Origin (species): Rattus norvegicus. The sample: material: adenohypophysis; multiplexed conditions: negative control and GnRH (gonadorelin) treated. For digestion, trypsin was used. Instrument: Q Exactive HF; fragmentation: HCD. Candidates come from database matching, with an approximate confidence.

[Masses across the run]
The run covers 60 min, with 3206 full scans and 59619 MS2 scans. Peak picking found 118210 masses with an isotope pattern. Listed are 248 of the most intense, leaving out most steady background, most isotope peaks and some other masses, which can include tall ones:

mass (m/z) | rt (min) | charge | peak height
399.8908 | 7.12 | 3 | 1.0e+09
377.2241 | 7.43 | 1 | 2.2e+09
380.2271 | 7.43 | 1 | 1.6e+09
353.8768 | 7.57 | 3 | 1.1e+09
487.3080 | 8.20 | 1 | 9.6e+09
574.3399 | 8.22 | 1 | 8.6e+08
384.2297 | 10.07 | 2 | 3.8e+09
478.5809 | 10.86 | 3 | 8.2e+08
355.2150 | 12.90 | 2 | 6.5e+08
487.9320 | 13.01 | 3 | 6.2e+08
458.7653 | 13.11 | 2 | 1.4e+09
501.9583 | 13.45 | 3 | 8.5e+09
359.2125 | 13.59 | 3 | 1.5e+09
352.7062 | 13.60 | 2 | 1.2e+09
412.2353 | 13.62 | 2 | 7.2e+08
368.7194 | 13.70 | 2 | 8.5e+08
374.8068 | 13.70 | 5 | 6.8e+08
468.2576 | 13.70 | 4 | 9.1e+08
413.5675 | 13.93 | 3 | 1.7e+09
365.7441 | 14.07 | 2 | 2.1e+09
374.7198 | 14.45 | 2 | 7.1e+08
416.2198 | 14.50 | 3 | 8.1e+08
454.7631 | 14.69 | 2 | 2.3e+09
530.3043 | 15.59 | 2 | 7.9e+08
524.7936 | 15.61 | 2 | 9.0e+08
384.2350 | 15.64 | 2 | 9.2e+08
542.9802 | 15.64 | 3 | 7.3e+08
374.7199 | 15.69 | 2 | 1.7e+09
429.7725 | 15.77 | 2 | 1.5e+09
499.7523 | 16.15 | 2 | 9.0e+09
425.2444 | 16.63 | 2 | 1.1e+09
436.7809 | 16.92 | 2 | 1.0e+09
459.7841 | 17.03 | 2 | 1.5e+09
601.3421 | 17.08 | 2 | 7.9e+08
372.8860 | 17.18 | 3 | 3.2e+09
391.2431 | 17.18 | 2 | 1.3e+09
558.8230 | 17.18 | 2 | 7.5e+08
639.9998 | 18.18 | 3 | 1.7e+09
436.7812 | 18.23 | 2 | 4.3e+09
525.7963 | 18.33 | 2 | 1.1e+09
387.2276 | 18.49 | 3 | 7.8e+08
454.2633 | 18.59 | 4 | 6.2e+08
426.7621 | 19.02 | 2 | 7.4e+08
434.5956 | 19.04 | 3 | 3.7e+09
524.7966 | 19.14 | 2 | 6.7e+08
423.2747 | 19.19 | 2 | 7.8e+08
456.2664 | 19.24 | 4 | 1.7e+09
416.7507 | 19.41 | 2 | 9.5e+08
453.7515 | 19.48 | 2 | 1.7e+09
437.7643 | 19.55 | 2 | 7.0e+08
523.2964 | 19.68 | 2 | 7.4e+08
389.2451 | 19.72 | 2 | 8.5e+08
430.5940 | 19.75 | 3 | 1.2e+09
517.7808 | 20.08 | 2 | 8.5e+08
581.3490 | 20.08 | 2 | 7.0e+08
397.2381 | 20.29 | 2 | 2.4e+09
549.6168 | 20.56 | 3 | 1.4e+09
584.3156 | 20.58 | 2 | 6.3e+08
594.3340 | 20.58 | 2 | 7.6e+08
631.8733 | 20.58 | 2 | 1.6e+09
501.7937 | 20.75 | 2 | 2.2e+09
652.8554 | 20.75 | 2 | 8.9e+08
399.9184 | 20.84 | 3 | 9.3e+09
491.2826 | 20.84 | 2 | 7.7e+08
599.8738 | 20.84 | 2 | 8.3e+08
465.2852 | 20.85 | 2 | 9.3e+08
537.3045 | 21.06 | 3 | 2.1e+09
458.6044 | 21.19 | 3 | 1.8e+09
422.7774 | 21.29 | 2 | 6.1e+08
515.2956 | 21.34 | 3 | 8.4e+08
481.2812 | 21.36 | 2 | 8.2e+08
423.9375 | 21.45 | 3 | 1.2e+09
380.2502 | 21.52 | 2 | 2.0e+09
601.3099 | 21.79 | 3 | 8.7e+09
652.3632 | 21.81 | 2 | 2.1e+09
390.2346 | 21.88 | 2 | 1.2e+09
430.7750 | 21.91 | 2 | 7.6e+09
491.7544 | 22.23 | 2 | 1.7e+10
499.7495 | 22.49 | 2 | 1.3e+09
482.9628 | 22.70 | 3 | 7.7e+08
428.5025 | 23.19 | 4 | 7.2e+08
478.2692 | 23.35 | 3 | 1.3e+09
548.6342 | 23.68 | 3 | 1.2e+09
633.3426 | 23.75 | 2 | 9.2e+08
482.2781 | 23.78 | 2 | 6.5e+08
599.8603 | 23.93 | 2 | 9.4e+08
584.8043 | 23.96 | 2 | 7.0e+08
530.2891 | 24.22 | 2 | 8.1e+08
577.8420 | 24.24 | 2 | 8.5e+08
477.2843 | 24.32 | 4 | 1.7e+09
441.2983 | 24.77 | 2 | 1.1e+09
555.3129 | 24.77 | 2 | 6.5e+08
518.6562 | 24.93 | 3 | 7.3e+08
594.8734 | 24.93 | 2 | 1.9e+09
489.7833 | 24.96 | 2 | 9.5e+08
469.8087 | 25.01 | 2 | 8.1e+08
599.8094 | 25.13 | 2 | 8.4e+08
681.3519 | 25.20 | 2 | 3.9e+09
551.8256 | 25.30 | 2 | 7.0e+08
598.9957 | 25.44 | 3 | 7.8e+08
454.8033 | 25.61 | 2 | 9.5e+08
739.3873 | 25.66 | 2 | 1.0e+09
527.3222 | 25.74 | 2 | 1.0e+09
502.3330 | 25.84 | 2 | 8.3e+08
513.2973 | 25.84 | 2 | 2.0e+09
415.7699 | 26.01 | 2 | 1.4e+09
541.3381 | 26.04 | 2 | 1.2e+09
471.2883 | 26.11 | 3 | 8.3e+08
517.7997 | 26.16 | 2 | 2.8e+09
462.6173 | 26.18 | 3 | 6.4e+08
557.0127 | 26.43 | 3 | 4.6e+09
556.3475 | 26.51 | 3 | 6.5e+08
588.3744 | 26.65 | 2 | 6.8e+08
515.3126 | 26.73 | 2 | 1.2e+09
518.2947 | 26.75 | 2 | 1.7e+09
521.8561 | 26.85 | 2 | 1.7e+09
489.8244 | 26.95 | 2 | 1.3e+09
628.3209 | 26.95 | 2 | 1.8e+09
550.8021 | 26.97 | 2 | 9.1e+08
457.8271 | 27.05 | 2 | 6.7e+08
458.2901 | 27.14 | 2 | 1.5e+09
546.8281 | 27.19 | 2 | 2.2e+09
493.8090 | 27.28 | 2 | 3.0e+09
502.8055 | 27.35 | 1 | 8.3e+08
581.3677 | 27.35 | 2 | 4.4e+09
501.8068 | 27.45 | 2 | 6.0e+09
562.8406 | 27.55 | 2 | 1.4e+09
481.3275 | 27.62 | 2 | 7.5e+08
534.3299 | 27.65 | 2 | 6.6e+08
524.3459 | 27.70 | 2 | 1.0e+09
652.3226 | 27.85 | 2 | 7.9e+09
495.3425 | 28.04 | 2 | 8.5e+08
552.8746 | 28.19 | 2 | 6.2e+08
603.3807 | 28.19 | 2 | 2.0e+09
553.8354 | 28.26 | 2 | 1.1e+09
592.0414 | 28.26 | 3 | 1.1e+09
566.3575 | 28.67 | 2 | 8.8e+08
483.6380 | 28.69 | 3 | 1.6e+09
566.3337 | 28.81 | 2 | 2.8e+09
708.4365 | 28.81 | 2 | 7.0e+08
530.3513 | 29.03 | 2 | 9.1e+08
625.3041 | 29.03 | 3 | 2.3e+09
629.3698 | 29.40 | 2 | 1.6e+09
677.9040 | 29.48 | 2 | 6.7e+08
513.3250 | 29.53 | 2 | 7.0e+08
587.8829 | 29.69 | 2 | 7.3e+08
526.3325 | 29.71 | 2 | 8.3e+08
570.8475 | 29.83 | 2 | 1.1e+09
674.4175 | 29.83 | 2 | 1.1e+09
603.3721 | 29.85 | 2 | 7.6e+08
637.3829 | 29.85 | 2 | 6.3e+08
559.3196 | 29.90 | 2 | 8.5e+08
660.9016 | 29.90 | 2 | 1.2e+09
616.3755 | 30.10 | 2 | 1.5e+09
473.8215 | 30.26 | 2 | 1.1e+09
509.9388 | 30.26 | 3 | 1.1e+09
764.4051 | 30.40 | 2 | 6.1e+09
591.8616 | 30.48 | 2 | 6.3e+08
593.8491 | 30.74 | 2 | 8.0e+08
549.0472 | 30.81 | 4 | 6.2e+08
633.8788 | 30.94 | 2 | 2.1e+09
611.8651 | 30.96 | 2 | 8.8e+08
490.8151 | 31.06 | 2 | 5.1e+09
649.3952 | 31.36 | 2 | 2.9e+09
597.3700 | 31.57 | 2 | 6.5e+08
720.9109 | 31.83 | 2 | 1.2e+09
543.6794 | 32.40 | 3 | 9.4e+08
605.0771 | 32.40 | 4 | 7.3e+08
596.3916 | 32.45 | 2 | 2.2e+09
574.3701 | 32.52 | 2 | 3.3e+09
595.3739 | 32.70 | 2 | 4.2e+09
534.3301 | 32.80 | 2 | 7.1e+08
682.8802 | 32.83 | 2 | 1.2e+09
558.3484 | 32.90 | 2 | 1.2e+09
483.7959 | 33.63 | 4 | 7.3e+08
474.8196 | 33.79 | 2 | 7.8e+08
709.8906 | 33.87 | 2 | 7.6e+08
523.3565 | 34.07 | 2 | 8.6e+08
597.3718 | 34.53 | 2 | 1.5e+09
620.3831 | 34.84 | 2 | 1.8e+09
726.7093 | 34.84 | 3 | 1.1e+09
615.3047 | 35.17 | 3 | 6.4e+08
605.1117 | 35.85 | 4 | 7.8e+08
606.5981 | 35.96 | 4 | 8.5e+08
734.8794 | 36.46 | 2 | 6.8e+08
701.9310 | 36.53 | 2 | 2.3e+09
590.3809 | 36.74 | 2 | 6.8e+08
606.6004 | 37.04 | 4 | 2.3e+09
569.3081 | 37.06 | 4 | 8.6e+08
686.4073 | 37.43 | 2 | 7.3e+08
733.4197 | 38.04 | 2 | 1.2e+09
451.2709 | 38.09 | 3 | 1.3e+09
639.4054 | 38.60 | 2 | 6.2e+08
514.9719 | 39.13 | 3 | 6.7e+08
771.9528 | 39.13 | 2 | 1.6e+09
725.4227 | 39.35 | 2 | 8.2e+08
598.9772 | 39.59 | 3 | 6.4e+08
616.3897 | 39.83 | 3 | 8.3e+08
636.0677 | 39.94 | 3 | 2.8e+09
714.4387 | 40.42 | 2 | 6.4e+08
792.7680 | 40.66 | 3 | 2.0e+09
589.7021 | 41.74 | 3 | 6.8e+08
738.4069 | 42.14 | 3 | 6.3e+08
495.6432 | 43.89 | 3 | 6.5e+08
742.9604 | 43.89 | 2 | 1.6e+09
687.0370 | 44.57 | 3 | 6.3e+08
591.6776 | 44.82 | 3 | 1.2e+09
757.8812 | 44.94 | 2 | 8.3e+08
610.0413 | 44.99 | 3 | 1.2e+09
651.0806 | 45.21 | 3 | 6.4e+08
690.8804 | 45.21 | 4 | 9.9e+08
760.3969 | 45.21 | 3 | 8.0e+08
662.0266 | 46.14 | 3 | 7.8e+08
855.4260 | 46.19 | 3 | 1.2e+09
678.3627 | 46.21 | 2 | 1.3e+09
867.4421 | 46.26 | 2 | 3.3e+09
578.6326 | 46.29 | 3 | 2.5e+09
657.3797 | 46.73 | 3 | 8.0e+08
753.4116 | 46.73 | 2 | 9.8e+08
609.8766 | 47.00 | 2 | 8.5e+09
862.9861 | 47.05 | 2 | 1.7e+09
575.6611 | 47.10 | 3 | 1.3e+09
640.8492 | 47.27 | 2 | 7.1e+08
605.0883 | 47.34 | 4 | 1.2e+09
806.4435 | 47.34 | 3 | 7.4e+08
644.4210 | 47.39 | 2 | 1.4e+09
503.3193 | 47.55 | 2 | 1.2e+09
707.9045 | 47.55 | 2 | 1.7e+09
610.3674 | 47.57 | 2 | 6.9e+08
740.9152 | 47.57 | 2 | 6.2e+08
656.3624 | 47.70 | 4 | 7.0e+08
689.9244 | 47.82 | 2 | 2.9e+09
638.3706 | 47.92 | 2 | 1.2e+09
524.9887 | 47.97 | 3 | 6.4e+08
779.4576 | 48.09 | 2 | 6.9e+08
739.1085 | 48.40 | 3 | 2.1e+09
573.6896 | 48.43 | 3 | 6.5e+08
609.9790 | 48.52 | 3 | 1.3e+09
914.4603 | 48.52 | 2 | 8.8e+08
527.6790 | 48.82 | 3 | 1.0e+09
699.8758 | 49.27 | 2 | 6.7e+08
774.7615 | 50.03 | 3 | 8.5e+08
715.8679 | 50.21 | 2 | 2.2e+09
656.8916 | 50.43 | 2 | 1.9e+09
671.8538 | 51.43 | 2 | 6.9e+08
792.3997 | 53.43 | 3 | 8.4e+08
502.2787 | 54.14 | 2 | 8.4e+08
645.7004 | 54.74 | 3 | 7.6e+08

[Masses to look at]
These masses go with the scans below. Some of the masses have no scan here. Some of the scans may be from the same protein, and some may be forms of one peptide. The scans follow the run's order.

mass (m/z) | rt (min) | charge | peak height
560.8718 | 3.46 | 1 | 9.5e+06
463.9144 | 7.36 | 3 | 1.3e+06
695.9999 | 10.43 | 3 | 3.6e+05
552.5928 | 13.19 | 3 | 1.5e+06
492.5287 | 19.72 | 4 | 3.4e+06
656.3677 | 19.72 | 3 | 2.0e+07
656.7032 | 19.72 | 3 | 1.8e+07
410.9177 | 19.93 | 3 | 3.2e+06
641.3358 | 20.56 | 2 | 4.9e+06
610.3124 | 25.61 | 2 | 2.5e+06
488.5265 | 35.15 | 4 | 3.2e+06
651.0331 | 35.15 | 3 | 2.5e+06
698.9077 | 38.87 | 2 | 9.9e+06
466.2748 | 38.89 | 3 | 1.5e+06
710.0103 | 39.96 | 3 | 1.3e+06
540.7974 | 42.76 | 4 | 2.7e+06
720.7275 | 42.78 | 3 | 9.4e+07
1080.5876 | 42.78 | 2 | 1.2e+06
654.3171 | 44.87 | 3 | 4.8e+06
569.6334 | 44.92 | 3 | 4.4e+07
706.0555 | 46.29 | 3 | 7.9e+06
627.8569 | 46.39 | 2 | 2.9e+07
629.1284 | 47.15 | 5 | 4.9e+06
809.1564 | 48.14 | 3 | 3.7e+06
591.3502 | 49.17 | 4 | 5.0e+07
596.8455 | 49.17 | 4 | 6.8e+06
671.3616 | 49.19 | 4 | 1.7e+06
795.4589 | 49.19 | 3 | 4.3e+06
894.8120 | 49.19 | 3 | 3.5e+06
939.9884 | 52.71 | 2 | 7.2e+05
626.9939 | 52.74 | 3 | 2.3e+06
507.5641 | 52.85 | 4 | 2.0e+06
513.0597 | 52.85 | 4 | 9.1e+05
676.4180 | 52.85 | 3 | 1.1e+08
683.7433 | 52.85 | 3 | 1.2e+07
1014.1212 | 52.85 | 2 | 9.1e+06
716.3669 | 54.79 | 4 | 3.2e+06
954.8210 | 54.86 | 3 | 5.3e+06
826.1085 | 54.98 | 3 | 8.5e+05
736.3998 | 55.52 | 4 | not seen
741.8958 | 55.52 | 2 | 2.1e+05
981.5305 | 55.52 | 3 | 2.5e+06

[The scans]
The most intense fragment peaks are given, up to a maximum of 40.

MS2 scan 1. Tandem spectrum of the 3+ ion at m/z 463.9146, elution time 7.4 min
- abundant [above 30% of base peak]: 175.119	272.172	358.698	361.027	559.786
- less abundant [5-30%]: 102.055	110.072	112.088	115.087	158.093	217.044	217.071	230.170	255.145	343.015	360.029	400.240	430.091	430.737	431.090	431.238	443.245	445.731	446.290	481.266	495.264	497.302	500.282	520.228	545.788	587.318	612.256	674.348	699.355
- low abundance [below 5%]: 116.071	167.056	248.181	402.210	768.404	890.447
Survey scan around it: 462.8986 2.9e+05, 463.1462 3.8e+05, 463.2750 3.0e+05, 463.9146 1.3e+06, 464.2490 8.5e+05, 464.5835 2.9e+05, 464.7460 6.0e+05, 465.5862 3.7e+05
Peptide call: (+229.16)-RQSDSSVEPR (prob. 0.99)
Fragment assignments:
| m/z | ion |
|---|---|
| 175.119 | y(1) |
| 272.172 | y(2) |
| 500.282 | y(4) |
| 587.318 | y(5) |
| 674.348 | y(6) |
| 358.698 | b(4)^2 |
| 402.210 | b(5)^2 |
| 890.447 | b(6) |
| 445.731 | b(6)^2 |
| 495.264 | b(7)^2 |
| 559.786 | b(8)^2 |
| 158.093 | y(1)-NH3 |
| 255.145 | y(2)-NH3 |
| 497.302 | b(2)-NH3 |
| 699.355 | b(4)-NH3 |
| 102.055 | imm E |
| 112.088 | imm R-NH3 |
| 230.170 | intact tag |

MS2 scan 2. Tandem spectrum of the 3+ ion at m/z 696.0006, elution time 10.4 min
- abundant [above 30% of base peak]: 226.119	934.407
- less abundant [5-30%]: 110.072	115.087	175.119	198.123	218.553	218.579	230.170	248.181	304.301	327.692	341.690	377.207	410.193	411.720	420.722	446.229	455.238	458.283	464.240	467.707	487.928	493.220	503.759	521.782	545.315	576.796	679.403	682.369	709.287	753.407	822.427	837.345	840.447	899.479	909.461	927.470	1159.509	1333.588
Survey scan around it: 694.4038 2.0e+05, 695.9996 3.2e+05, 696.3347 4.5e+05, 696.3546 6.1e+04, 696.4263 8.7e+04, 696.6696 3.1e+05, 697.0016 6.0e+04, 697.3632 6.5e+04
Peptide call: (+229.16)-VESHASSPQPQSEGTC(+57.02)R (prob. 0.99)
Fragment assignments:
| m/z | ion |
|---|---|
| 175.119 | y(1) |
| 493.220 | y(4) |
| 709.287 | y(6) |
| 837.345 | y(7) |
| 934.407 | y(8) |
| 467.707 | y(8)^2 |
| 1159.509 | y(10) |
| 1333.588 | y(12) |
| 458.283 | b(2) |
| 545.315 | b(3) |
| 682.369 | b(4) |
| 341.690 | b(4)^2 |
| 753.407 | b(5) |
| 377.207 | b(5)^2 |
| 840.447 | b(6) |
| 420.722 | b(6)^2 |
| 927.470 | b(7) |
| 464.240 | b(7)^2 |
| 576.796 | b(9)^2 |
| 822.427 | b(6)-H2O |
| 411.720 | b(6)-H2O^2 |
| 909.461 | b(7)-H2O |
| 455.238 | b(7)-H2O^2 |
| 503.759 | b(8)-H2O^2 |
| 899.479 | a(7) |
| 198.123 | int(PQ-CO) |
| 226.119 | int(PQ) |
| 110.072 | imm H |
| 230.170 | intact tag |

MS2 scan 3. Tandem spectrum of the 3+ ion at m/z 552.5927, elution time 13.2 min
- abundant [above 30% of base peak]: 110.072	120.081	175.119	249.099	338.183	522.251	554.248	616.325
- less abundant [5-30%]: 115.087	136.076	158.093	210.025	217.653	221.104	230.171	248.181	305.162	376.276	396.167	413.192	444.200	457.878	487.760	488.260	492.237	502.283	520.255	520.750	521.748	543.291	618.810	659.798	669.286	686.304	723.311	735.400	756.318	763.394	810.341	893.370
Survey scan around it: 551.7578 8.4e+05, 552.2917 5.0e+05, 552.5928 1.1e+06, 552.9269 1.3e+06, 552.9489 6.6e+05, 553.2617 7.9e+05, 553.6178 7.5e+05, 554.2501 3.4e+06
Peptide call: (+229.16)-SGQNFHSDTDYR (prob. 0.99)
Fragment assignments:
| m/z | ion |
|---|---|
| 175.119 | y(1) |
| 338.183 | y(2) |
| 669.286 | y(5) |
| 756.318 | y(6) |
| 893.370 | y(7) |
| 502.283 | b(3) |
| 616.325 | b(4) |
| 763.394 | b(5) |
| 659.798 | b(10)^2 |
| 158.093 | y(1)-NH3 |
| 735.400 | a(5) |
| 110.072 | imm H |
| 120.081 | imm F |
| 136.076 | imm Y |
| 230.171 | intact tag |

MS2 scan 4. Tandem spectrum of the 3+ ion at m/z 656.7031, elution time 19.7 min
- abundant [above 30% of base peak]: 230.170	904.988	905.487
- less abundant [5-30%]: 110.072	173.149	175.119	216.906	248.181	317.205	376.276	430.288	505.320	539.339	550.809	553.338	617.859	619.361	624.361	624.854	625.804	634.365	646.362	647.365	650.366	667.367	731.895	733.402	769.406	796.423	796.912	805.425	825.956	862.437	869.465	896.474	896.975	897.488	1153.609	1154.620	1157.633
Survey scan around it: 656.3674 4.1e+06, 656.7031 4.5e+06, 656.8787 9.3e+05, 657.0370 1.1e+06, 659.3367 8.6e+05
Peptide call: (+229.16)-SLSSEENK(+229.16)EEK(+229.16) with an M+1 precursor (prob. 0.99)
Fragment assignments:
| m/z | ion |
|---|---|
| 376.276 | y(1) |
| 505.320 | y(2) |
| 634.365 | y(3) |
| 553.338 | y(5)^2 |
| 617.859 | y(6)^2 |
| 769.406 | y(9)^2 |
| 825.956 | y(10)^2 |
| 317.205 | b(1) |
| 430.288 | b(2) |
| 733.402 | b(5) |
| 862.437 | b(6) |
| 667.367 | b(8)^2 |
| 731.895 | b(9)^2 |
| 796.423 | b(10)^2 |
| 650.366 | precursor-H2O^3 |
| 230.170 | intact tag |

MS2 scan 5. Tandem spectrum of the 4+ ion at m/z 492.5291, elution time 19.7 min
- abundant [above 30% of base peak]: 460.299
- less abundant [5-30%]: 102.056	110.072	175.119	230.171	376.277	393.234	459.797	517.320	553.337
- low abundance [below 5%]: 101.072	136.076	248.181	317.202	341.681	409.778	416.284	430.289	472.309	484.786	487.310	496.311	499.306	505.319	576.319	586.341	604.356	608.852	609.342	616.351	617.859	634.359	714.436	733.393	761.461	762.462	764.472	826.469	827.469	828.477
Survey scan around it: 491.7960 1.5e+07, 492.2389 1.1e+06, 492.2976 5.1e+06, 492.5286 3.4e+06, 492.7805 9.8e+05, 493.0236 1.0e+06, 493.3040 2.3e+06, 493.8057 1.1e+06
Peptide call: (+229.16)-SLSSEENK(+229.16)EEK(+229.16) (prob. 0.99)
Fragment assignments:
| m/z | ion |
|---|---|
| 376.277 | y(1) |
| 505.319 | y(2) |
| 634.359 | y(3) |
| 496.311 | y(4)^2 |
| 553.337 | y(5)^2 |
| 617.859 | y(6)^2 |
| 317.202 | b(1) |
| 430.289 | b(2) |
| 517.320 | b(3) |
| 604.356 | b(4) |
| 733.393 | b(5) |
| 487.310 | y(2)-H2O |
| 616.351 | y(3)-H2O |
| 608.852 | y(6)-H2O^2 |
| 609.342 | y(6)-NH3^2 |
| 499.306 | b(3)-H2O |
| 586.341 | b(4)-H2O |
| 102.056 | imm E |
| 230.171 | intact tag |

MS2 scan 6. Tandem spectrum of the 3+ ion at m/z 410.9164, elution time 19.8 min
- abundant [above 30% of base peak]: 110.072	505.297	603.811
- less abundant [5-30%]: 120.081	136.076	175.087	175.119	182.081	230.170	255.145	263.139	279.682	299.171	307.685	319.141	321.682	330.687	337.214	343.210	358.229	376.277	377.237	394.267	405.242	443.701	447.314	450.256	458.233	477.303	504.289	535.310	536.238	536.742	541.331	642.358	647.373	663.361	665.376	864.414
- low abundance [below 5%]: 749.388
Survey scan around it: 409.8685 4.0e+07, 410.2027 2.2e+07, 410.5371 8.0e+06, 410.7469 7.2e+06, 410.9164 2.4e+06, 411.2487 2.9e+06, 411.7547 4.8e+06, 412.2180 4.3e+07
Peptide call: (+229.16)-VFGNHAK(+229.16) (prob. 0.60)
Fragment assignments:
| m/z | ion |
|---|---|
| 376.277 | y(1) |
| 447.314 | y(2) |
| 647.373 | b(4) |
| 405.242 | precursor-NH3^3 |
| 319.141 | int(FGN) |
| 110.072 | imm H |
| 120.081 | imm F |
| 230.170 | intact tag |

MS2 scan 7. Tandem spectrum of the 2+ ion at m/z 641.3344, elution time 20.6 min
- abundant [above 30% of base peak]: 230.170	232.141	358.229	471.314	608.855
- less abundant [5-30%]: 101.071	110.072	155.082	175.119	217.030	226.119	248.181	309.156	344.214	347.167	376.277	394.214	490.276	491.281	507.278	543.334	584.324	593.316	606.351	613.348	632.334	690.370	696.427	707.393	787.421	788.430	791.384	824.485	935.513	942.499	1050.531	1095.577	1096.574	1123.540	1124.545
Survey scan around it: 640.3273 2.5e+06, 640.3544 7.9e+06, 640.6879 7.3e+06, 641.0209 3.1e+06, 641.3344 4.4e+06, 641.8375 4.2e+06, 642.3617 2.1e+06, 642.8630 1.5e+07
Peptide call: (+229.16)-NYVTVEN(+0.98)GR (prob. 0.99)
Fragment assignments:
| m/z | ion |
|---|---|
| 175.119 | y(1) |
| 232.141 | y(2) |
| 347.167 | y(3) |
| 344.214 | b(1) |
| 507.278 | b(2) |
| 606.351 | b(3) |
| 707.393 | b(4) |
| 935.513 | b(6) |
| 1050.531 | b(7) |
| 690.370 | b(4)-NH3 |
| 632.334 | precursor-H2O^2 |
| 230.170 | intact tag |

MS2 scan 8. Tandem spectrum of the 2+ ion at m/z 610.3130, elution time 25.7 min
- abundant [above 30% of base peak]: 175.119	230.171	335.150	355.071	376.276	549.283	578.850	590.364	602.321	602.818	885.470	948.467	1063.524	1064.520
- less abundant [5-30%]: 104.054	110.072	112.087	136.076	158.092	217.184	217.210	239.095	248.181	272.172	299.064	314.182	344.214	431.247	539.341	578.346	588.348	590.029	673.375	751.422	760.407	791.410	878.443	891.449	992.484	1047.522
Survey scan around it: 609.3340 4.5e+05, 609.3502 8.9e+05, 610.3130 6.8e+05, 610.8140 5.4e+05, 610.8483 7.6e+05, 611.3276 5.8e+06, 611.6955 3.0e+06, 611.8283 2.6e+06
Peptide call: (+229.16)-C(+57.02)GPLLDC(+57.02)R (prob. 0.90)
Fragment assignments:
| m/z | ion |
|---|---|
| 175.119 | y(1) |
| 335.150 | y(2) |
| 885.470 | b(6) |
| 158.092 | y(1)-NH3 |
| 112.087 | imm R-NH3 |
| 230.171 | intact tag |

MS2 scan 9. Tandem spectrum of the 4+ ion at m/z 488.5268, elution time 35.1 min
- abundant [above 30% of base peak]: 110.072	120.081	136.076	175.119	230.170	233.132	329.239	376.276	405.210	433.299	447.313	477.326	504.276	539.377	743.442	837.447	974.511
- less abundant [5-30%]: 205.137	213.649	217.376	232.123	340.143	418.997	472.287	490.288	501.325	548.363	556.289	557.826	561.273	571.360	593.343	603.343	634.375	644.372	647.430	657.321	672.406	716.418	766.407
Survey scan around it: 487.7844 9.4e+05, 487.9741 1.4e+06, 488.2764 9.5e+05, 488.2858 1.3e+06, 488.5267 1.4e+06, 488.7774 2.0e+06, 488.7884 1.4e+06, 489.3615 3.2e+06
Peptide call: (+229.16)-VPLVAMHHAYVVTER (prob. 0.99)
Fragment assignments:
| m/z | ion |
|---|---|
| 175.119 | y(1) |
| 405.210 | y(3) |
| 504.276 | y(4) |
| 603.343 | y(5) |
| 766.407 | y(6) |
| 837.447 | y(7) |
| 974.511 | y(8) |
| 556.289 | y(9)^2 |
| 657.321 | y(11)^2 |
| 329.239 | b(1) |
| 539.377 | b(3) |
| 557.826 | b(8)^2 |
| 593.343 | b(9)^2 |
| 340.143 | int(AMH) |
| 110.072 | imm H |
| 136.076 | imm Y |
| 230.170 | intact tag |

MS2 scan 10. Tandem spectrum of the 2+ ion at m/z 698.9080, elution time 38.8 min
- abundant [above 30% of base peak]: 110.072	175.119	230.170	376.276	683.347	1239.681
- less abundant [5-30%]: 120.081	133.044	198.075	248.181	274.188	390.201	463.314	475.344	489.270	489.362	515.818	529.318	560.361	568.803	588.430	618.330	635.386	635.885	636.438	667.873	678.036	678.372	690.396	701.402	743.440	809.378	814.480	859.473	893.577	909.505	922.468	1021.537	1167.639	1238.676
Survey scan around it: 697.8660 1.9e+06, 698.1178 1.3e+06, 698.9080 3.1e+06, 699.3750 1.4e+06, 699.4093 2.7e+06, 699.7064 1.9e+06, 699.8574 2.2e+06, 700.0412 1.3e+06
Peptide call: (+229.16)-GC(+57.02)FSQLVK(+229.16) (prob. 0.90)
Fragment assignments:
| m/z | ion |
|---|---|
| 376.276 | y(1) |
| 475.344 | y(2) |
| 588.430 | y(3) |
| 809.378 | b(5) |
| 922.468 | b(6) |
| 1021.537 | b(7) |
| 690.396 | precursor-NH3^2 |
| 120.081 | imm F |
| 133.044 | imm C(cam) |
| 230.170 | intact tag |

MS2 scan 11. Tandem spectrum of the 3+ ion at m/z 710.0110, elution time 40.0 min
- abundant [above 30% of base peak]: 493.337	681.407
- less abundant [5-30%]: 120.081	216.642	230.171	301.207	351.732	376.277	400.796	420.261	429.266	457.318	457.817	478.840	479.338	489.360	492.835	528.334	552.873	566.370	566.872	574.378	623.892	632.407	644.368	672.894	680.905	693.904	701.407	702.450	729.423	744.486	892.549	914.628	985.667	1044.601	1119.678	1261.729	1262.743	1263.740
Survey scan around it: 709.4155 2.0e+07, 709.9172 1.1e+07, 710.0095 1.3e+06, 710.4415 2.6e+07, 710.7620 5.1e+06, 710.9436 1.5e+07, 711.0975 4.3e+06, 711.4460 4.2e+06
Peptide call: (+229.16)-DM(+15.99)DNQIFGAYATHPFR (prob. 0.60) or (+229.16)-STTRSAMQMGPSSMSPSR (prob. 0.05)
The evidence is split between these peptides.
Fragment assignments (top candidate):
| m/z | ion |
|---|---|
| 120.081 | imm F |
| 230.171 | intact tag |
Further peaks fit a co-eluting peptide: (+229.16)-AQVQQFLK(+229.16) [z=2] - y(1) 376.277, b(2) 429.266, y(2) 489.360, b(3) 528.334, y(5) 892.549, b(7) 1044.601, y(7) 1119.678

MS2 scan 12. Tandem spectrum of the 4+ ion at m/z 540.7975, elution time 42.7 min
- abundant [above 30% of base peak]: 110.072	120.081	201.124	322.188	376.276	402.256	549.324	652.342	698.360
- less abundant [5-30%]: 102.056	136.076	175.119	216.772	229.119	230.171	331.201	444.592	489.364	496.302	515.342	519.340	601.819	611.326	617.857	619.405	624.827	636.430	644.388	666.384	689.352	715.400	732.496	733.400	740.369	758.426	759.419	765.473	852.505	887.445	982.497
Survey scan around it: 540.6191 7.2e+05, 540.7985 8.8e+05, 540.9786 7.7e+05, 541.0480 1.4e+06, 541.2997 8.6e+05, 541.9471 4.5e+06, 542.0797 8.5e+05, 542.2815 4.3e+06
Peptide call: (+229.16)-ATLENVTNLRPVGEDFR (prob. 0.99)
Fragment assignments:
| m/z | ion |
|---|---|
| 175.119 | y(1) |
| 322.188 | y(2) |
| 601.819 | y(10)^2 |
| 652.342 | y(11)^2 |
| 402.256 | b(2) |
| 515.342 | b(3) |
| 644.388 | b(4) |
| 758.426 | b(5) |
| 102.056 | imm E |
| 120.081 | imm F |
| 230.171 | intact tag |

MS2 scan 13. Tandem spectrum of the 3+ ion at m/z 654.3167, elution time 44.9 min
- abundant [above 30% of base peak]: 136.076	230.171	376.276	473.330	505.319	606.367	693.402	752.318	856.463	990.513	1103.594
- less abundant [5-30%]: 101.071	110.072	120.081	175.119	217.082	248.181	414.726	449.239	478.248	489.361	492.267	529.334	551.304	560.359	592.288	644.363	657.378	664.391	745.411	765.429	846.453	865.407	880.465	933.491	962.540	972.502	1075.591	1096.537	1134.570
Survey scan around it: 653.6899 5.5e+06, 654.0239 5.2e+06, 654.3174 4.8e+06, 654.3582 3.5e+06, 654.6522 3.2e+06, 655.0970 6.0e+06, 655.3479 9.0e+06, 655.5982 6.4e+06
Peptide call: (+229.16)-FSSITDTDIC(+57.02)NAMTR (prob. 0.99)
Fragment assignments:
| m/z | ion |
|---|---|
| 175.119 | y(1) |
| 478.248 | y(4) |
| 592.288 | y(5) |
| 752.318 | y(6) |
| 865.407 | y(7) |
| 551.304 | b(3) |
| 664.391 | b(4) |
| 765.429 | b(5) |
| 880.465 | b(6) |
| 1096.537 | b(8) |
| 120.081 | imm F |
| 230.171 | intact tag |

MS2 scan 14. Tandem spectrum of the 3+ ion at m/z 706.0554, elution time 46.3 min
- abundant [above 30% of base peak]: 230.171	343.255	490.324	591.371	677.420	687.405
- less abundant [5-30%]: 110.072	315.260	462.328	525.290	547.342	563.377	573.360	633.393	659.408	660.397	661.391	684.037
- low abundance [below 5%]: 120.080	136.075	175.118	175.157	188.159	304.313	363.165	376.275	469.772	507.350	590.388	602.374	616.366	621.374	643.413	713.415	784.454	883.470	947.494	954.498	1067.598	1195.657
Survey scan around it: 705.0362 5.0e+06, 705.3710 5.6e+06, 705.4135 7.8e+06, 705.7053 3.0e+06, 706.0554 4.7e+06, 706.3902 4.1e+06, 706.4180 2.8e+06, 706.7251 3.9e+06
Peptide call: (+229.16)-LNQQAHQLAFDSVFLR (prob. 0.99)
Fragment assignments:
| m/z | ion |
|---|---|
| 175.118 | y(1) |
| 621.374 | y(5) |
| 883.470 | y(7) |
| 954.498 | y(8) |
| 1067.598 | y(9) |
| 1195.657 | y(10) |
| 343.255 | b(1) |
| 713.415 | b(4) |
| 784.454 | b(5) |
| 525.290 | b(7)^2 |
| 315.260 | a(1) |
| 110.072 | imm H |
| 120.080 | imm F |
| 230.171 | intact tag |

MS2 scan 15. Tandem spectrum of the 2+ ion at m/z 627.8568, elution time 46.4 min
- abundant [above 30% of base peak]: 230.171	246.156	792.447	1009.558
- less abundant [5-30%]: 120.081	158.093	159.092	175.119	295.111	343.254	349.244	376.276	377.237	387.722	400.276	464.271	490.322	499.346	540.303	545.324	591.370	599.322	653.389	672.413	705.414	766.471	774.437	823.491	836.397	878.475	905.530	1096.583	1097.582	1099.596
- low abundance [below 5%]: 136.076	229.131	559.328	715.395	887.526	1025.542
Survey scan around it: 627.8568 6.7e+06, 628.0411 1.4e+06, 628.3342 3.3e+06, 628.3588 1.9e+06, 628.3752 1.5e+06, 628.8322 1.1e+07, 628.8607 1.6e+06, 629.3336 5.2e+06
Peptide call: (+229.16)-FYLLGADAR (prob. 0.99)
Fragment assignments:
| m/z | ion |
|---|---|
| 175.119 | y(1) |
| 246.156 | y(2) |
| 878.475 | y(8) |
| 377.237 | b(1) |
| 540.303 | b(2) |
| 653.389 | b(3) |
| 766.471 | b(4) |
| 823.491 | b(5) |
| 1009.558 | b(7) |
| 158.093 | y(1)-NH3 |
| 229.131 | y(2)-NH3 |
| 349.244 | a(1) |
| 120.081 | imm F |
| 136.076 | imm Y |
| 230.171 | intact tag |

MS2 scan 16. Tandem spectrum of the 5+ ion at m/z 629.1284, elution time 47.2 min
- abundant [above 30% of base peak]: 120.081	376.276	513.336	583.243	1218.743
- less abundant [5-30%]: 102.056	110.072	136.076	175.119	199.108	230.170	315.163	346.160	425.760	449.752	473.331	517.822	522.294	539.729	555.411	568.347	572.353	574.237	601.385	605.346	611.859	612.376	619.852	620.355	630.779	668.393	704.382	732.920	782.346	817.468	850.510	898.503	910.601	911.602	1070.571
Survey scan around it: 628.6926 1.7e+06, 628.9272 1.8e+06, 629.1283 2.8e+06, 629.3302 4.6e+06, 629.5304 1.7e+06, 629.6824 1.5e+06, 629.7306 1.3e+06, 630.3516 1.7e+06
Peptide call: (+229.16)-M(+15.99)HDYDGNSLLDGLELSTAITHVHK(+229.16) with an M+1 precursor (prob. 0.90)
Fragment assignments:
| m/z | ion |
|---|---|
| 376.276 | y(1) |
| 513.336 | y(2) |
| 850.510 | y(5) |
| 425.760 | y(5)^2 |
| 517.822 | y(7)^2 |
| 568.347 | y(8)^2 |
| 611.859 | y(9)^2 |
| 668.393 | y(10)^2 |
| 732.920 | y(11)^2 |
| 539.729 | b(7)^2 |
| 583.243 | b(8)^2 |
| 782.346 | b(12)^2 |
| 574.237 | b(8)-H2O^2 |
| 630.779 | b(9)-H2O^2 |
| 102.056 | imm E |
| 110.072 | imm H |
| 136.076 | imm Y |
| 230.170 | intact tag |

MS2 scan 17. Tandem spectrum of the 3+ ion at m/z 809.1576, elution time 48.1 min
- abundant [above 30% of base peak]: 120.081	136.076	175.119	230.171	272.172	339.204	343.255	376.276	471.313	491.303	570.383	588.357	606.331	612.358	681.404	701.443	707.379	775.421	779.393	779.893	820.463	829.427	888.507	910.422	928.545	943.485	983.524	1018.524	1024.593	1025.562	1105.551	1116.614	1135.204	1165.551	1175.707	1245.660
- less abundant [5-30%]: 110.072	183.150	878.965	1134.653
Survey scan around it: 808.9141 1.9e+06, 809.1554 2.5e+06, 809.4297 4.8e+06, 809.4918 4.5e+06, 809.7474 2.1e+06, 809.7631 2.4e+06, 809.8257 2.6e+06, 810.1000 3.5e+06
Peptide call: (+229.16)-IQVPIEDILPSK(+229.16)EEK(+229.16) (prob. 0.90)
Fragment assignments:
| m/z | ion |
|---|---|
| 376.276 | y(1) |
| 1175.707 | y(6) |
| 588.357 | y(6)^2 |
| 701.443 | y(8)^2 |
| 928.545 | y(12)^2 |
| 343.255 | b(1) |
| 471.313 | b(2) |
| 570.383 | b(3) |
| 1024.593 | b(7) |
| 230.171 | intact tag |

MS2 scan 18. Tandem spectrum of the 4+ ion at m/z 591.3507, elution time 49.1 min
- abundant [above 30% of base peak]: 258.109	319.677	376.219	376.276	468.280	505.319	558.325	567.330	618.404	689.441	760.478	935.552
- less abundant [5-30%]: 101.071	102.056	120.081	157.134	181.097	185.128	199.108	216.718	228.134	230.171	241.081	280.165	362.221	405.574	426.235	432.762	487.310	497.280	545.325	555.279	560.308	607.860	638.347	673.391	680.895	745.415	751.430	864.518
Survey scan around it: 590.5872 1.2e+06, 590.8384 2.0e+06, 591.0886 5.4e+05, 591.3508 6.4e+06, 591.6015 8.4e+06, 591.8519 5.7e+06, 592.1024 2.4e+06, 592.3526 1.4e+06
Peptide call: (+229.16)-GHVDILAPTVQELAALEK(+229.16) (prob. 0.99)
Fragment assignments:
| m/z | ion |
|---|---|
| 376.276 | y(1) |
| 505.319 | y(2) |
| 618.404 | y(3) |
| 689.441 | y(4) |
| 760.478 | y(5) |
| 638.347 | b(4) |
| 319.677 | b(4)^2 |
| 751.430 | b(5) |
| 376.219 | b(5)^2 |
| 864.518 | b(6) |
| 432.762 | b(6)^2 |
| 935.552 | b(7) |
| 468.280 | b(7)^2 |
| 567.330 | b(9)^2 |
| 680.895 | b(11)^2 |
| 745.415 | b(12)^2 |
| 487.310 | y(2)-H2O |
| 558.325 | b(9)-H2O^2 |
| 607.860 | b(10)-H2O^2 |
| 157.134 | int(LA-CO) |
| 181.097 | int(PT-H2O) |
| 185.128 | int(LA) |
| 199.108 | int(PT) |
| 228.134 | int(VQ) |
| 258.109 | int(QE) |
| 426.235 | int(PTVQ) |
| 555.279 | int(PTVQE) |
| 101.071 | imm Q |
| 102.056 | imm E |
| 230.171 | intact tag |

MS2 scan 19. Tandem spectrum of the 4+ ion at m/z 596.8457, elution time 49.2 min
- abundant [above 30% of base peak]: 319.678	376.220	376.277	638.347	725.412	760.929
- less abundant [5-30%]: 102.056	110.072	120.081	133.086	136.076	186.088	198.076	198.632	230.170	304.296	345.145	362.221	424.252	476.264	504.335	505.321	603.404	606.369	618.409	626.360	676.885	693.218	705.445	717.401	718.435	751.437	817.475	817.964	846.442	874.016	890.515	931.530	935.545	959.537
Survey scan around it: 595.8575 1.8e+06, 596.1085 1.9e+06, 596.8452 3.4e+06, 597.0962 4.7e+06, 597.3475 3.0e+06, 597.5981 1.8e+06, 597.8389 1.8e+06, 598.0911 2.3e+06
Relative to scan 18, the neutral mass is about 21.98 Da heavier. Recurring here: scan 18's b(4), b(4)^2, b(5), b(5)^2, b(7), y(1), y(2) and y(3).
Peptide call: (+229.16)-GHVDILAPTVQELAALEK(+229.16) with a sodium ion in place of a proton (+21.982 Da) (unlocalised) (prob. 0.90)
Fragment assignments:
| m/z | ion |
|---|---|
| 376.277 | y(1) |
| 505.321 | y(2) |
| 618.409 | y(3) |
| 626.360 | y(9)^2 |
| 676.885 | y(10)^2 |
| 725.412 | y(11)^2 |
| 760.929 | y(12)^2 |
| 817.475 | y(13)^2 |
| 874.016 | y(14)^2 |
| 931.530 | y(15)^2 |
| 424.252 | b(2) |
| 638.347 | b(4) |
| 319.678 | b(4)^2 |
| 751.437 | b(5) |
| 376.220 | b(5)^2 |
| 935.545 | b(7) |
| 102.056 | imm E |
| 110.072 | imm H |
| 230.170 | intact tag |

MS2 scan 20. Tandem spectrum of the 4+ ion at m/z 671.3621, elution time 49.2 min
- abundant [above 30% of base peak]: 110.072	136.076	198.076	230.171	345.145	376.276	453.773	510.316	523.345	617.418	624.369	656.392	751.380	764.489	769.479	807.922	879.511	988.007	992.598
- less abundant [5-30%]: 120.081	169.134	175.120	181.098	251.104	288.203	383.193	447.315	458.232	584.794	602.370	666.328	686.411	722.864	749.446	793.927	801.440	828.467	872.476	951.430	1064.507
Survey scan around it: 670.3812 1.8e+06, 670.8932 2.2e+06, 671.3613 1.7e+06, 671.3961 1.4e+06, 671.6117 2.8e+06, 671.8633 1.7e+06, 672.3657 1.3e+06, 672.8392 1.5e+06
Peptide call: (+229.16)-VM(+15.99)LPGQC(+57.02)HYLGLPVADYFK(+229.16) (prob. 0.99)
Fragment assignments:
| m/z | ion |
|---|---|
| 376.276 | y(1) |
| 523.345 | y(2) |
| 801.440 | y(4) |
| 872.476 | y(5) |
| 686.411 | b(4) |
| 584.794 | b(8)^2 |
| 666.328 | b(9)^2 |
| 722.864 | b(10)^2 |
| 751.380 | b(11)^2 |
| 807.922 | b(12)^2 |
| 383.193 | int(PVAD) |
| 110.072 | imm H |
| 120.081 | imm F |
| 136.076 | imm Y |
| 230.171 | intact tag |

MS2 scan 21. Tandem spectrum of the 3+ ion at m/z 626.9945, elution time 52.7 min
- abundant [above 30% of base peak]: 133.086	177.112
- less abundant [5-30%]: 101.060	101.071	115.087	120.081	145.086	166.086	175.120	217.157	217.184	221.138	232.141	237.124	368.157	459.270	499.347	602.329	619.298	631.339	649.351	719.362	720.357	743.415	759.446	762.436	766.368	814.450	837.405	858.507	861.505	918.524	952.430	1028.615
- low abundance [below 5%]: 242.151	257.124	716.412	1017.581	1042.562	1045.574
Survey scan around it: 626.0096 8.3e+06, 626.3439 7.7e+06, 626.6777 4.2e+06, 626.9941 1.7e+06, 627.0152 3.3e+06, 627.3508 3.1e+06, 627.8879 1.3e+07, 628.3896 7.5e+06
Peptide call: (+229.16)-GVLEDALDAFC(+57.02)QVGR (prob. 0.99)
Fragment assignments:
| m/z | ion |
|---|---|
| 175.120 | y(1) |
| 232.141 | y(2) |
| 459.270 | y(4) |
| 619.298 | y(5) |
| 766.368 | y(6) |
| 837.405 | y(7) |
| 952.430 | y(8) |
| 499.347 | b(3) |
| 743.415 | b(5) |
| 814.450 | b(6) |
| 1042.562 | b(8) |
| 101.071 | imm Q |
| 120.081 | imm F |

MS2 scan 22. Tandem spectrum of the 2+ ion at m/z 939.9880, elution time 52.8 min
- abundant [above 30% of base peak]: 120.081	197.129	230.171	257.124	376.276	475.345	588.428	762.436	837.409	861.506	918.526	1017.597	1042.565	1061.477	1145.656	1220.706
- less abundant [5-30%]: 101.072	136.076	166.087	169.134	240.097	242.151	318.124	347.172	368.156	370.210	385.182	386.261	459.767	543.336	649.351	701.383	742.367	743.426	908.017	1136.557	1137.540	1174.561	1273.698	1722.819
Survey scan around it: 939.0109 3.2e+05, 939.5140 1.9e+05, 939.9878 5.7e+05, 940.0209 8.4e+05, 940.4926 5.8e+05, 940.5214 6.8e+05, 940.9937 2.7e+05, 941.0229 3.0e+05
Peptide call: (+229.16)-GVLEDALDAFC(+57.02)QVGR (prob. 0.60)
Fragment assignments:
| m/z | ion |
|---|---|
| 837.409 | y(7) |
| 1136.557 | y(10) |
| 386.261 | b(2) |
| 1042.565 | b(8) |
| 101.072 | imm Q |
| 120.081 | imm F |
| 230.171 | intact tag |

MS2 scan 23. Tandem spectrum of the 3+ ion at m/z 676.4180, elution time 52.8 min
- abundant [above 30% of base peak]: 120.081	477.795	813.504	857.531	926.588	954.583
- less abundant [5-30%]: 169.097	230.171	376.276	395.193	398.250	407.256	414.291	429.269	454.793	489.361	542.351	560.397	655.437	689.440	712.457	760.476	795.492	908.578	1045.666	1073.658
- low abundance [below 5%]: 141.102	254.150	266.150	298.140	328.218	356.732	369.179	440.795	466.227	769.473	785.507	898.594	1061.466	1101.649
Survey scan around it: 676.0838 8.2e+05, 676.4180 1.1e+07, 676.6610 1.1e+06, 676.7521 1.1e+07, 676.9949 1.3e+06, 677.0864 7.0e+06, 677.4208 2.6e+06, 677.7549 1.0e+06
Peptide call: (+229.16)-ALQLGTLFPPAEALK(+229.16) (prob. 0.99)
Fragment assignments:
| m/z | ion |
|---|---|
| 376.276 | y(1) |
| 489.361 | y(2) |
| 560.397 | y(3) |
| 689.440 | y(4) |
| 760.476 | y(5) |
| 857.531 | y(6) |
| 429.269 | y(6)^2 |
| 954.583 | y(7) |
| 477.795 | y(7)^2 |
| 1101.649 | y(8) |
| 414.291 | b(2) |
| 542.351 | b(3) |
| 655.437 | b(4) |
| 712.457 | b(5) |
| 813.504 | b(6) |
| 926.588 | b(7) |
| 1073.658 | b(8) |
| 795.492 | b(6)-H2O |
| 908.578 | b(7)-H2O |
| 785.507 | a(6) |
| 898.594 | a(7) |
| 1045.666 | a(8) |
| 141.102 | int(PA-CO) |
| 169.097 | int(PA) |
| 266.150 | int(PPA) |
| 298.140 | int(PAE) |
| 369.179 | int(PAEA) |
| 395.193 | int(PPAE) |
| 466.227 | int(PPAEA) |
| 120.081 | imm F |
| 230.171 | intact tag |

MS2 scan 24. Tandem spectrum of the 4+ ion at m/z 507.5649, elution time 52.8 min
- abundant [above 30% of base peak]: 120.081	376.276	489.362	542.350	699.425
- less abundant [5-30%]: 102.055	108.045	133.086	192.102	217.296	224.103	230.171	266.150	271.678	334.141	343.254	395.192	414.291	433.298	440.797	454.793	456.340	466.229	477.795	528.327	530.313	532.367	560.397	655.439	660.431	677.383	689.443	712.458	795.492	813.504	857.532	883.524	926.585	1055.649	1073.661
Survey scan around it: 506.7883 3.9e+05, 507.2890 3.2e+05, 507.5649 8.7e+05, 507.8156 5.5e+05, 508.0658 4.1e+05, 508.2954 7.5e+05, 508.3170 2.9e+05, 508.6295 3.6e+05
Same neutral mass as scan 23, in a different charge state and at about the same time. The peaks in common include that scan's b(7), b(8), y(1), y(2), y(3), y(4), y(6) and y(7)^2.
Peptide call: (+229.16)-ALQLGTLFPPAEALK(+229.16) (prob. 0.98)
Fragment assignments:
| m/z | ion |
|---|---|
| 376.276 | y(1) |
| 489.362 | y(2) |
| 560.397 | y(3) |
| 689.443 | y(4) |
| 857.532 | y(6) |
| 477.795 | y(7)^2 |
| 414.291 | b(2) |
| 542.350 | b(3) |
| 655.439 | b(4) |
| 712.458 | b(5) |
| 813.504 | b(6) |
| 926.585 | b(7) |
| 1073.661 | b(8) |
| 795.492 | b(6)-H2O |
| 1055.649 | b(8)-H2O |
| 266.150 | int(PPA) |
| 395.192 | int(PPAE) |
| 466.229 | int(PPAEA) |
| 102.055 | imm E |
| 120.081 | imm F |
| 230.171 | intact tag |

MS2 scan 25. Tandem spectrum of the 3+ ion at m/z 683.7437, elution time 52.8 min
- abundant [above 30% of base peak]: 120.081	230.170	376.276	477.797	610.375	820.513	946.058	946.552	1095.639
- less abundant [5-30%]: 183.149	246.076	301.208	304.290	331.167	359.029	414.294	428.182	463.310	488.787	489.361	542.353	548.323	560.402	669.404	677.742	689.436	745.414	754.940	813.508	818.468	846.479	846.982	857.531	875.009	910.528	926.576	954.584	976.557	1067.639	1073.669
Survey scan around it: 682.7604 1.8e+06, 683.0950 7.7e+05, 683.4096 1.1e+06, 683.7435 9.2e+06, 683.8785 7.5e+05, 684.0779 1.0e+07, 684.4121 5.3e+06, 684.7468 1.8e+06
Peptide call: no reliable match

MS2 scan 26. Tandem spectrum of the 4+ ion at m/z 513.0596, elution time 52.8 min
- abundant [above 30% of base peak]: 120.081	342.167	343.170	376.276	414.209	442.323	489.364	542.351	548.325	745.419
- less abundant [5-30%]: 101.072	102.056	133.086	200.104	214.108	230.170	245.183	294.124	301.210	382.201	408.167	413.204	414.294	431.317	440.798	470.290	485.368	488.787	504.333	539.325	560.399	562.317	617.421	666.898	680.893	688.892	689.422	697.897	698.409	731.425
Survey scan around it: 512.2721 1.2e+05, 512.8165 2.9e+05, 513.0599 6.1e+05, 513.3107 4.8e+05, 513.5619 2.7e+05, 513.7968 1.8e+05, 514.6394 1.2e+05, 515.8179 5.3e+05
Against scan 23, the neutral mass is about 21.98 Da heavier. Recurring here: that scan's b(2), b(3), y(1), y(2) and y(3). Moved by the same mass, divided by the ion's charge: that scan's y(7)^2 to 488.787.
Peptide call: (+229.16)-ALQLGTLFPPAEALK(+229.16), carrying a sodium ion in place of a proton (+21.982 Da) at an undetermined site (prob. 0.90)
Fragment assignments:
| m/z | ion |
|---|---|
| 376.276 | y(1) |
| 489.364 | y(2) |
| 245.183 | y(2)^2 |
| 560.399 | y(3) |
| 488.787 | y(7)^2 |
| 562.317 | y(8)^2 |
| 697.897 | y(11)^2 |
| 301.210 | b(1) |
| 414.294 | b(2) |
| 542.351 | b(3) |
| 688.892 | y(11)-H2O^2 |
| 101.072 | imm Q |
| 120.081 | imm F |
| 230.170 | intact tag |

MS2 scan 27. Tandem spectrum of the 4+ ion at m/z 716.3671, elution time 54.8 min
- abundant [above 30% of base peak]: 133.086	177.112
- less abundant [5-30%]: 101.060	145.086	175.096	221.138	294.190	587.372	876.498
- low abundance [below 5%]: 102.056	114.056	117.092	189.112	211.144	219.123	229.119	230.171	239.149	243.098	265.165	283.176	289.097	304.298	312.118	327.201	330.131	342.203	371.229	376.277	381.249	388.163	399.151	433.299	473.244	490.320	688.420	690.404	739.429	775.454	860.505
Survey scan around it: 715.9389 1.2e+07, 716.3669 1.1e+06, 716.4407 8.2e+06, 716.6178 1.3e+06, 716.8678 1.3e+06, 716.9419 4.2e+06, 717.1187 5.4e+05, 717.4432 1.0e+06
Peptide call: (+42.01)-AESSSTSWELPLVAVC(+57.02)QVTSTPNK(+229.16) (prob. 0.90)
Fragment assignments:
| m/z | ion |
|---|---|
| 376.277 | y(1) |
| 490.320 | y(2) |
| 587.372 | y(3) |
| 294.190 | y(3)^2 |
| 688.420 | y(4) |
| 775.454 | y(5) |
| 876.498 | y(6) |
| 114.056 | b(1) |
| 243.098 | b(2) |
| 330.131 | b(3) |
| 312.118 | b(3)-H2O |
| 399.151 | b(4)-H2O |
| 381.249 | int(PLVA) |
| 388.163 | int(VC(+57.02)Q) |
| 102.056 | imm E |
| 230.171 | intact tag |

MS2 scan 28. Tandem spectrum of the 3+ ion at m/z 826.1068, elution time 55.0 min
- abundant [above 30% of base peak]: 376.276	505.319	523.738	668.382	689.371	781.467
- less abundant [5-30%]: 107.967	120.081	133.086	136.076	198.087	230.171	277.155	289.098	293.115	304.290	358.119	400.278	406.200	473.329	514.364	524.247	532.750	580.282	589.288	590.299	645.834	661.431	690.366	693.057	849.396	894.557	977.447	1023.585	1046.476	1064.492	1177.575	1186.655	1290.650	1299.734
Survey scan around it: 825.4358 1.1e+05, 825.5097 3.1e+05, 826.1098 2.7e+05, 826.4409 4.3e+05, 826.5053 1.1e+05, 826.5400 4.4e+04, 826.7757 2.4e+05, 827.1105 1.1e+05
Peptide call: (+229.16)-DSSAVC(+57.02)QSLLYELLYEK(+229.16) (prob. 0.99)
Fragment assignments:
| m/z | ion |
|---|---|
| 376.276 | y(1) |
| 505.319 | y(2) |
| 668.382 | y(3) |
| 781.467 | y(4) |
| 894.557 | y(5) |
| 1023.585 | y(6) |
| 1186.655 | y(7) |
| 1299.734 | y(8) |
| 590.299 | b(4) |
| 689.371 | b(5) |
| 849.396 | b(6) |
| 977.447 | b(7) |
| 1064.492 | b(8) |
| 1177.575 | b(9) |
| 1290.650 | b(10) |
| 1046.476 | b(8)-H2O |
| 277.155 | int(LY) |
| 289.098 | int(C(+57.02)Q) |
| 293.115 | int(YE) |
| 406.200 | int(LYE) |
| 136.076 | imm Y |
| 230.171 | intact tag |

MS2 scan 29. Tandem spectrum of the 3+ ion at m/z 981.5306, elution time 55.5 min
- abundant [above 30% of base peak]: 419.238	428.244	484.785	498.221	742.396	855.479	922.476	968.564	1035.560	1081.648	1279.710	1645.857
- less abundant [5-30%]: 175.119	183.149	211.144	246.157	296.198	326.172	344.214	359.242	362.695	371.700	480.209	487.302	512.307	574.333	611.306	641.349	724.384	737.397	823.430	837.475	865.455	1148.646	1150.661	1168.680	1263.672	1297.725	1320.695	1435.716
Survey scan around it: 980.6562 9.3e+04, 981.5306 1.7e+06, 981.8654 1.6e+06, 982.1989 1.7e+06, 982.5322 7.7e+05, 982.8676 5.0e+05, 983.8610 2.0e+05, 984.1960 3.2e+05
Peptide call: (+229.16)-NPAETLLLSEPLDGDLLGQYSQLAR (prob. 0.99)
Fragment assignments:
| m/z | ion |
|---|---|
| 175.119 | y(1) |
| 246.157 | y(2) |
| 359.242 | y(3) |
| 487.302 | y(4) |
| 574.333 | y(5) |
| 737.397 | y(6) |
| 865.455 | y(7) |
| 922.476 | y(8) |
| 1035.560 | y(9) |
| 1148.646 | y(10) |
| 1263.672 | y(11) |
| 1320.695 | y(12) |
| 1435.716 | y(13) |
| 1645.857 | y(15) |
| 823.430 | y(15)^2 |
| 344.214 | b(1) |
| 512.307 | b(3) |
| 641.349 | b(4) |
| 742.396 | b(5) |
| 855.479 | b(6) |
| 968.564 | b(7) |
| 1081.648 | b(8) |
| 1168.680 | b(9) |
| 1297.725 | b(10) |
| 724.384 | b(5)-H2O |
| 837.475 | b(6)-H2O |
| 1150.661 | b(9)-H2O |
| 1279.710 | b(10)-H2O |
| 183.149 | int(PL-CO) |
| 211.144 | int(PL) |
| 326.172 | int(PLD) |
| 498.221 | int(PLDGD) |
| 611.306 | int(PLDGDL) |

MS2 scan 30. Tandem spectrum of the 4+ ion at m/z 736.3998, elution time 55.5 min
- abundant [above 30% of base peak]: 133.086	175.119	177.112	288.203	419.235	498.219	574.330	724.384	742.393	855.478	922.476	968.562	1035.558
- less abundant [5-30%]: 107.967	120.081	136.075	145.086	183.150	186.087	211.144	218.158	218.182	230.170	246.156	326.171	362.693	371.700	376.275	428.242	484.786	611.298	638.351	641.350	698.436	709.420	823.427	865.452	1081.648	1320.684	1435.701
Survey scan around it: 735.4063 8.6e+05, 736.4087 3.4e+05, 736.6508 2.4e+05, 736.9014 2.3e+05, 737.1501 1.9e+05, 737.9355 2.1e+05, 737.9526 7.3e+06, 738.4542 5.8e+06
Same neutral mass as scan 29, in a different charge state and at about the same time. Shared peaks include scan 29's y(1), y(2), y(5), y(7), y(8), y(9), y(12) and y(15)^2.
Peptide call: (+229.16)-NPAETLLLSEPLDGDLLGQYSQLAR (prob. 0.99)
Fragment assignments:
| m/z | ion |
|---|---|
| 175.119 | y(1) |
| 246.156 | y(2) |
| 574.330 | y(5) |
| 865.452 | y(7) |
| 922.476 | y(8) |
| 1035.558 | y(9) |
| 1320.684 | y(12) |
| 823.427 | y(15)^2 |
| 641.350 | b(4) |
| 742.393 | b(5) |
| 855.478 | b(6) |
| 968.562 | b(7) |
| 1081.648 | b(8) |
| 724.384 | b(5)-H2O |
| 183.150 | int(PL-CO) |
| 186.087 | int(GQ) |
| 211.144 | int(PL) |
| 326.171 | int(PLD) |
| 498.219 | int(PLDGD) |
| 136.075 | imm Y |
| 230.170 | intact tag |

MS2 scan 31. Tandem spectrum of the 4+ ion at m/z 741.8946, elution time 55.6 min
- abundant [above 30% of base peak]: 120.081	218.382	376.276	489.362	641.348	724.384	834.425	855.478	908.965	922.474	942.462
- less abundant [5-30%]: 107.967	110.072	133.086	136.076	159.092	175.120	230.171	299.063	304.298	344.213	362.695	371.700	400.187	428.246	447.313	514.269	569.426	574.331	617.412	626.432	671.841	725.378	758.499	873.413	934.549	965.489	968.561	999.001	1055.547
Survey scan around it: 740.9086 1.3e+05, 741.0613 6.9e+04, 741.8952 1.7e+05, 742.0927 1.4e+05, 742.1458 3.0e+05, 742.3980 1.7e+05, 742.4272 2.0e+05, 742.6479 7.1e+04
Peptide call: (+229.16)-NPAETLLLSEPLDGDLLGQYSQLAR, carrying a sodium ion in place of a proton (+21.982 Da) at an undetermined site (prob. 0.40)
Fragment assignments:
| m/z | ion |
|---|---|
| 175.120 | y(1) |
| 574.331 | y(5) |
| 922.474 | y(8) |
| 671.841 | y(12)^2 |
| 834.425 | y(15)^2 |
| 942.462 | y(17)^2 |
| 999.001 | y(18)^2 |
| 1055.547 | y(19)^2 |
| 344.213 | b(1) |
| 641.348 | b(4) |
| 855.478 | b(6) |
| 968.561 | b(7) |
| 724.384 | b(5)-H2O |
| 136.076 | imm Y |
| 230.171 | intact tag |

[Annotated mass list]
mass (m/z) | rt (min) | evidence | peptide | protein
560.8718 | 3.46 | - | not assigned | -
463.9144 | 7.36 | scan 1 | (+229.16)-RQSDSSVEPR | Slc35f6
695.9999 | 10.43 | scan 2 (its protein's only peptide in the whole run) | (+229.16)-VESHASSPQPQSEGTC(+57.02)R | Jcad (rests on one peptide)
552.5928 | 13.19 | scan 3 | (+229.16)-SGQNFHSDTDYR | Otud4
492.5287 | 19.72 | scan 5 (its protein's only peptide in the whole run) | (+229.16)-SLSSEENK(+229.16)EEK(+229.16) | Sra1 (rests on one peptide)
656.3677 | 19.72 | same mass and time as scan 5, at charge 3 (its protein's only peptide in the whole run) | (+229.16)-SLSSEENK(+229.16)EEK(+229.16) | Sra1 (rests on one peptide)
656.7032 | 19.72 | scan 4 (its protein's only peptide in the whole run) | (+229.16)-SLSSEENK(+229.16)EEK(+229.16) with an M+1 precursor | Sra1 (rests on one peptide)
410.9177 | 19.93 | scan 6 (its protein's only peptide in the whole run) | (+229.16)-VFGNHAK(+229.16) (uncertain) | Fam110b, if the peptide is right (rests on one peptide)
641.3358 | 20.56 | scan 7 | (+229.16)-NYVTVEN(+0.98)GR | Top3b
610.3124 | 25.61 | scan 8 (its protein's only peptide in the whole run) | (+229.16)-C(+57.02)GPLLDC(+57.02)R | Mst1 (rests on one peptide)
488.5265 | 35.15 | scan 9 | (+229.16)-VPLVAMHHAYVVTER | Sardh
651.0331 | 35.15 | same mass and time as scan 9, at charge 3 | (+229.16)-VPLVAMHHAYVVTER | Sardh
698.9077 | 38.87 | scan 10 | (+229.16)-GC(+57.02)FSQLVK(+229.16) | A2m
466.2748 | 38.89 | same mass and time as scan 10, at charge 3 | (+229.16)-GC(+57.02)FSQLVK(+229.16) | A2m
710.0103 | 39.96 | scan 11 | (+229.16)-DM(+15.99)DNQIFGAYATHPFR (uncertain) | Ncoa7, if the peptide is right
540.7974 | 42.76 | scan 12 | (+229.16)-ATLENVTNLRPVGEDFR | Czib
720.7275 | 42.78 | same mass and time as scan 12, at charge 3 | (+229.16)-ATLENVTNLRPVGEDFR | Czib
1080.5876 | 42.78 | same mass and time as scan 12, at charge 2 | (+229.16)-ATLENVTNLRPVGEDFR | Czib
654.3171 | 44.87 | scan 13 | (+229.16)-FSSITDTDIC(+57.02)NAMTR | Top3b
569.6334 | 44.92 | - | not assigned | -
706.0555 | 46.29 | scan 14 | (+229.16)-LNQQAHQLAFDSVFLR | Cog7
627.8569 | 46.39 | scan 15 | (+229.16)-FYLLGADAR | Sardh
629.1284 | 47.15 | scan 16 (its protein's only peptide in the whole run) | (+229.16)-M(+15.99)HDYDGNSLLDGLELSTAITHVHK(+229.16) with an M+1 precursor | Mcfd2 (rests on one peptide)
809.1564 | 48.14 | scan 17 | (+229.16)-IQVPIEDILPSK(+229.16)EEK(+229.16) | Ncoa7
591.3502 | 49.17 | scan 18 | (+229.16)-GHVDILAPTVQELAALEK(+229.16) | Ddx1
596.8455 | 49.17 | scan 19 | (+229.16)-GHVDILAPTVQELAALEK(+229.16) plus a sodium ion in place of a proton (+21.982 Da), site not determined | Ddx1
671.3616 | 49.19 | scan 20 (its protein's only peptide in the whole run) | (+229.16)-VM(+15.99)LPGQC(+57.02)HYLGLPVADYFK(+229.16) | Eri3 (rests on one peptide)
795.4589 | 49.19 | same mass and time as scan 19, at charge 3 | (+229.16)-GHVDILAPTVQELAALEK(+229.16) and a sodium ion in place of a proton (+21.982 Da), position not fixed by the fragments | Ddx1
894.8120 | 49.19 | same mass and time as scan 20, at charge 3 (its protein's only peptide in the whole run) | (+229.16)-VM(+15.99)LPGQC(+57.02)HYLGLPVADYFK(+229.16) | Eri3 (rests on one peptide)
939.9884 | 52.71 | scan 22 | (+229.16)-GVLEDALDAFC(+57.02)QVGR (uncertain) | Slc35f6, if the peptide is right
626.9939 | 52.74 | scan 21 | (+229.16)-GVLEDALDAFC(+57.02)QVGR | Slc35f6
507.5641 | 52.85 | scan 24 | (+229.16)-ALQLGTLFPPAEALK(+229.16) | Eci1
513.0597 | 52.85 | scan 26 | (+229.16)-ALQLGTLFPPAEALK(+229.16) with a sodium ion in place of a proton (+21.982 Da); the site is not settled | Eci1
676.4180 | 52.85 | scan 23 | (+229.16)-ALQLGTLFPPAEALK(+229.16) | Eci1
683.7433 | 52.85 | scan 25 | not assigned | -
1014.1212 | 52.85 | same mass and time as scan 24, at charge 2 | (+229.16)-ALQLGTLFPPAEALK(+229.16) | Eci1
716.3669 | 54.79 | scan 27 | (+42.01)-AESSSTSWELPLVAVC(+57.02)QVTSTPNK(+229.16) | Nit1
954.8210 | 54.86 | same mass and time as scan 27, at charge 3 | (+42.01)-AESSSTSWELPLVAVC(+57.02)QVTSTPNK(+229.16) | Nit1
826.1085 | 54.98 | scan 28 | (+229.16)-DSSAVC(+57.02)QSLLYELLYEK(+229.16) | Otud4
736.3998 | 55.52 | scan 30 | (+229.16)-NPAETLLLSEPLDGDLLGQYSQLAR | Nit1
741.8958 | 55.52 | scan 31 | (+229.16)-NPAETLLLSEPLDGDLLGQYSQLAR, carrying a sodium ion in place of a proton (+21.982 Da) at an undetermined site (only a guess) | Nit1, if the peptide is right
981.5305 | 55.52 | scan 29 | (+229.16)-NPAETLLLSEPLDGDLLGQYSQLAR | Nit1

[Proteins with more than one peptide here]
- Scans 1 and 21: 2 peptides of Solute carrier family 35 member F6 (Slc35f6, Q5RKH7). These scans cover residues 74-83 and 244-258 of its 372 residues. Scan 22 may belong here too.
- Scans 3 and 28: 2 peptides of ubiquitinyl hydrolase 1 (Otud4, A0ABK0LA32). These scans cover residues 159-175 and 349-360 of its 1106 residues.
- Scans 7 and 13: 2 peptides of DNA topoisomerase (Top3b, D4A9Z2). These scans cover residues 152-166 and 525-533 of its 862 residues.
- Scans 9 and 15: 2 peptides of Sarcosine dehydrogenase, mitochondrial (Sardh, Q64380). These scans cover residues 287-301 and 580-588 of its 919 residues.
- Scans 27, 29 and 30: 2 peptides of Deaminated glutathione amidase (Nit1, Q7TQ94). These scans cover residues 38-61 and 95-119 of its 327 residues. Scan 31 may belong here too.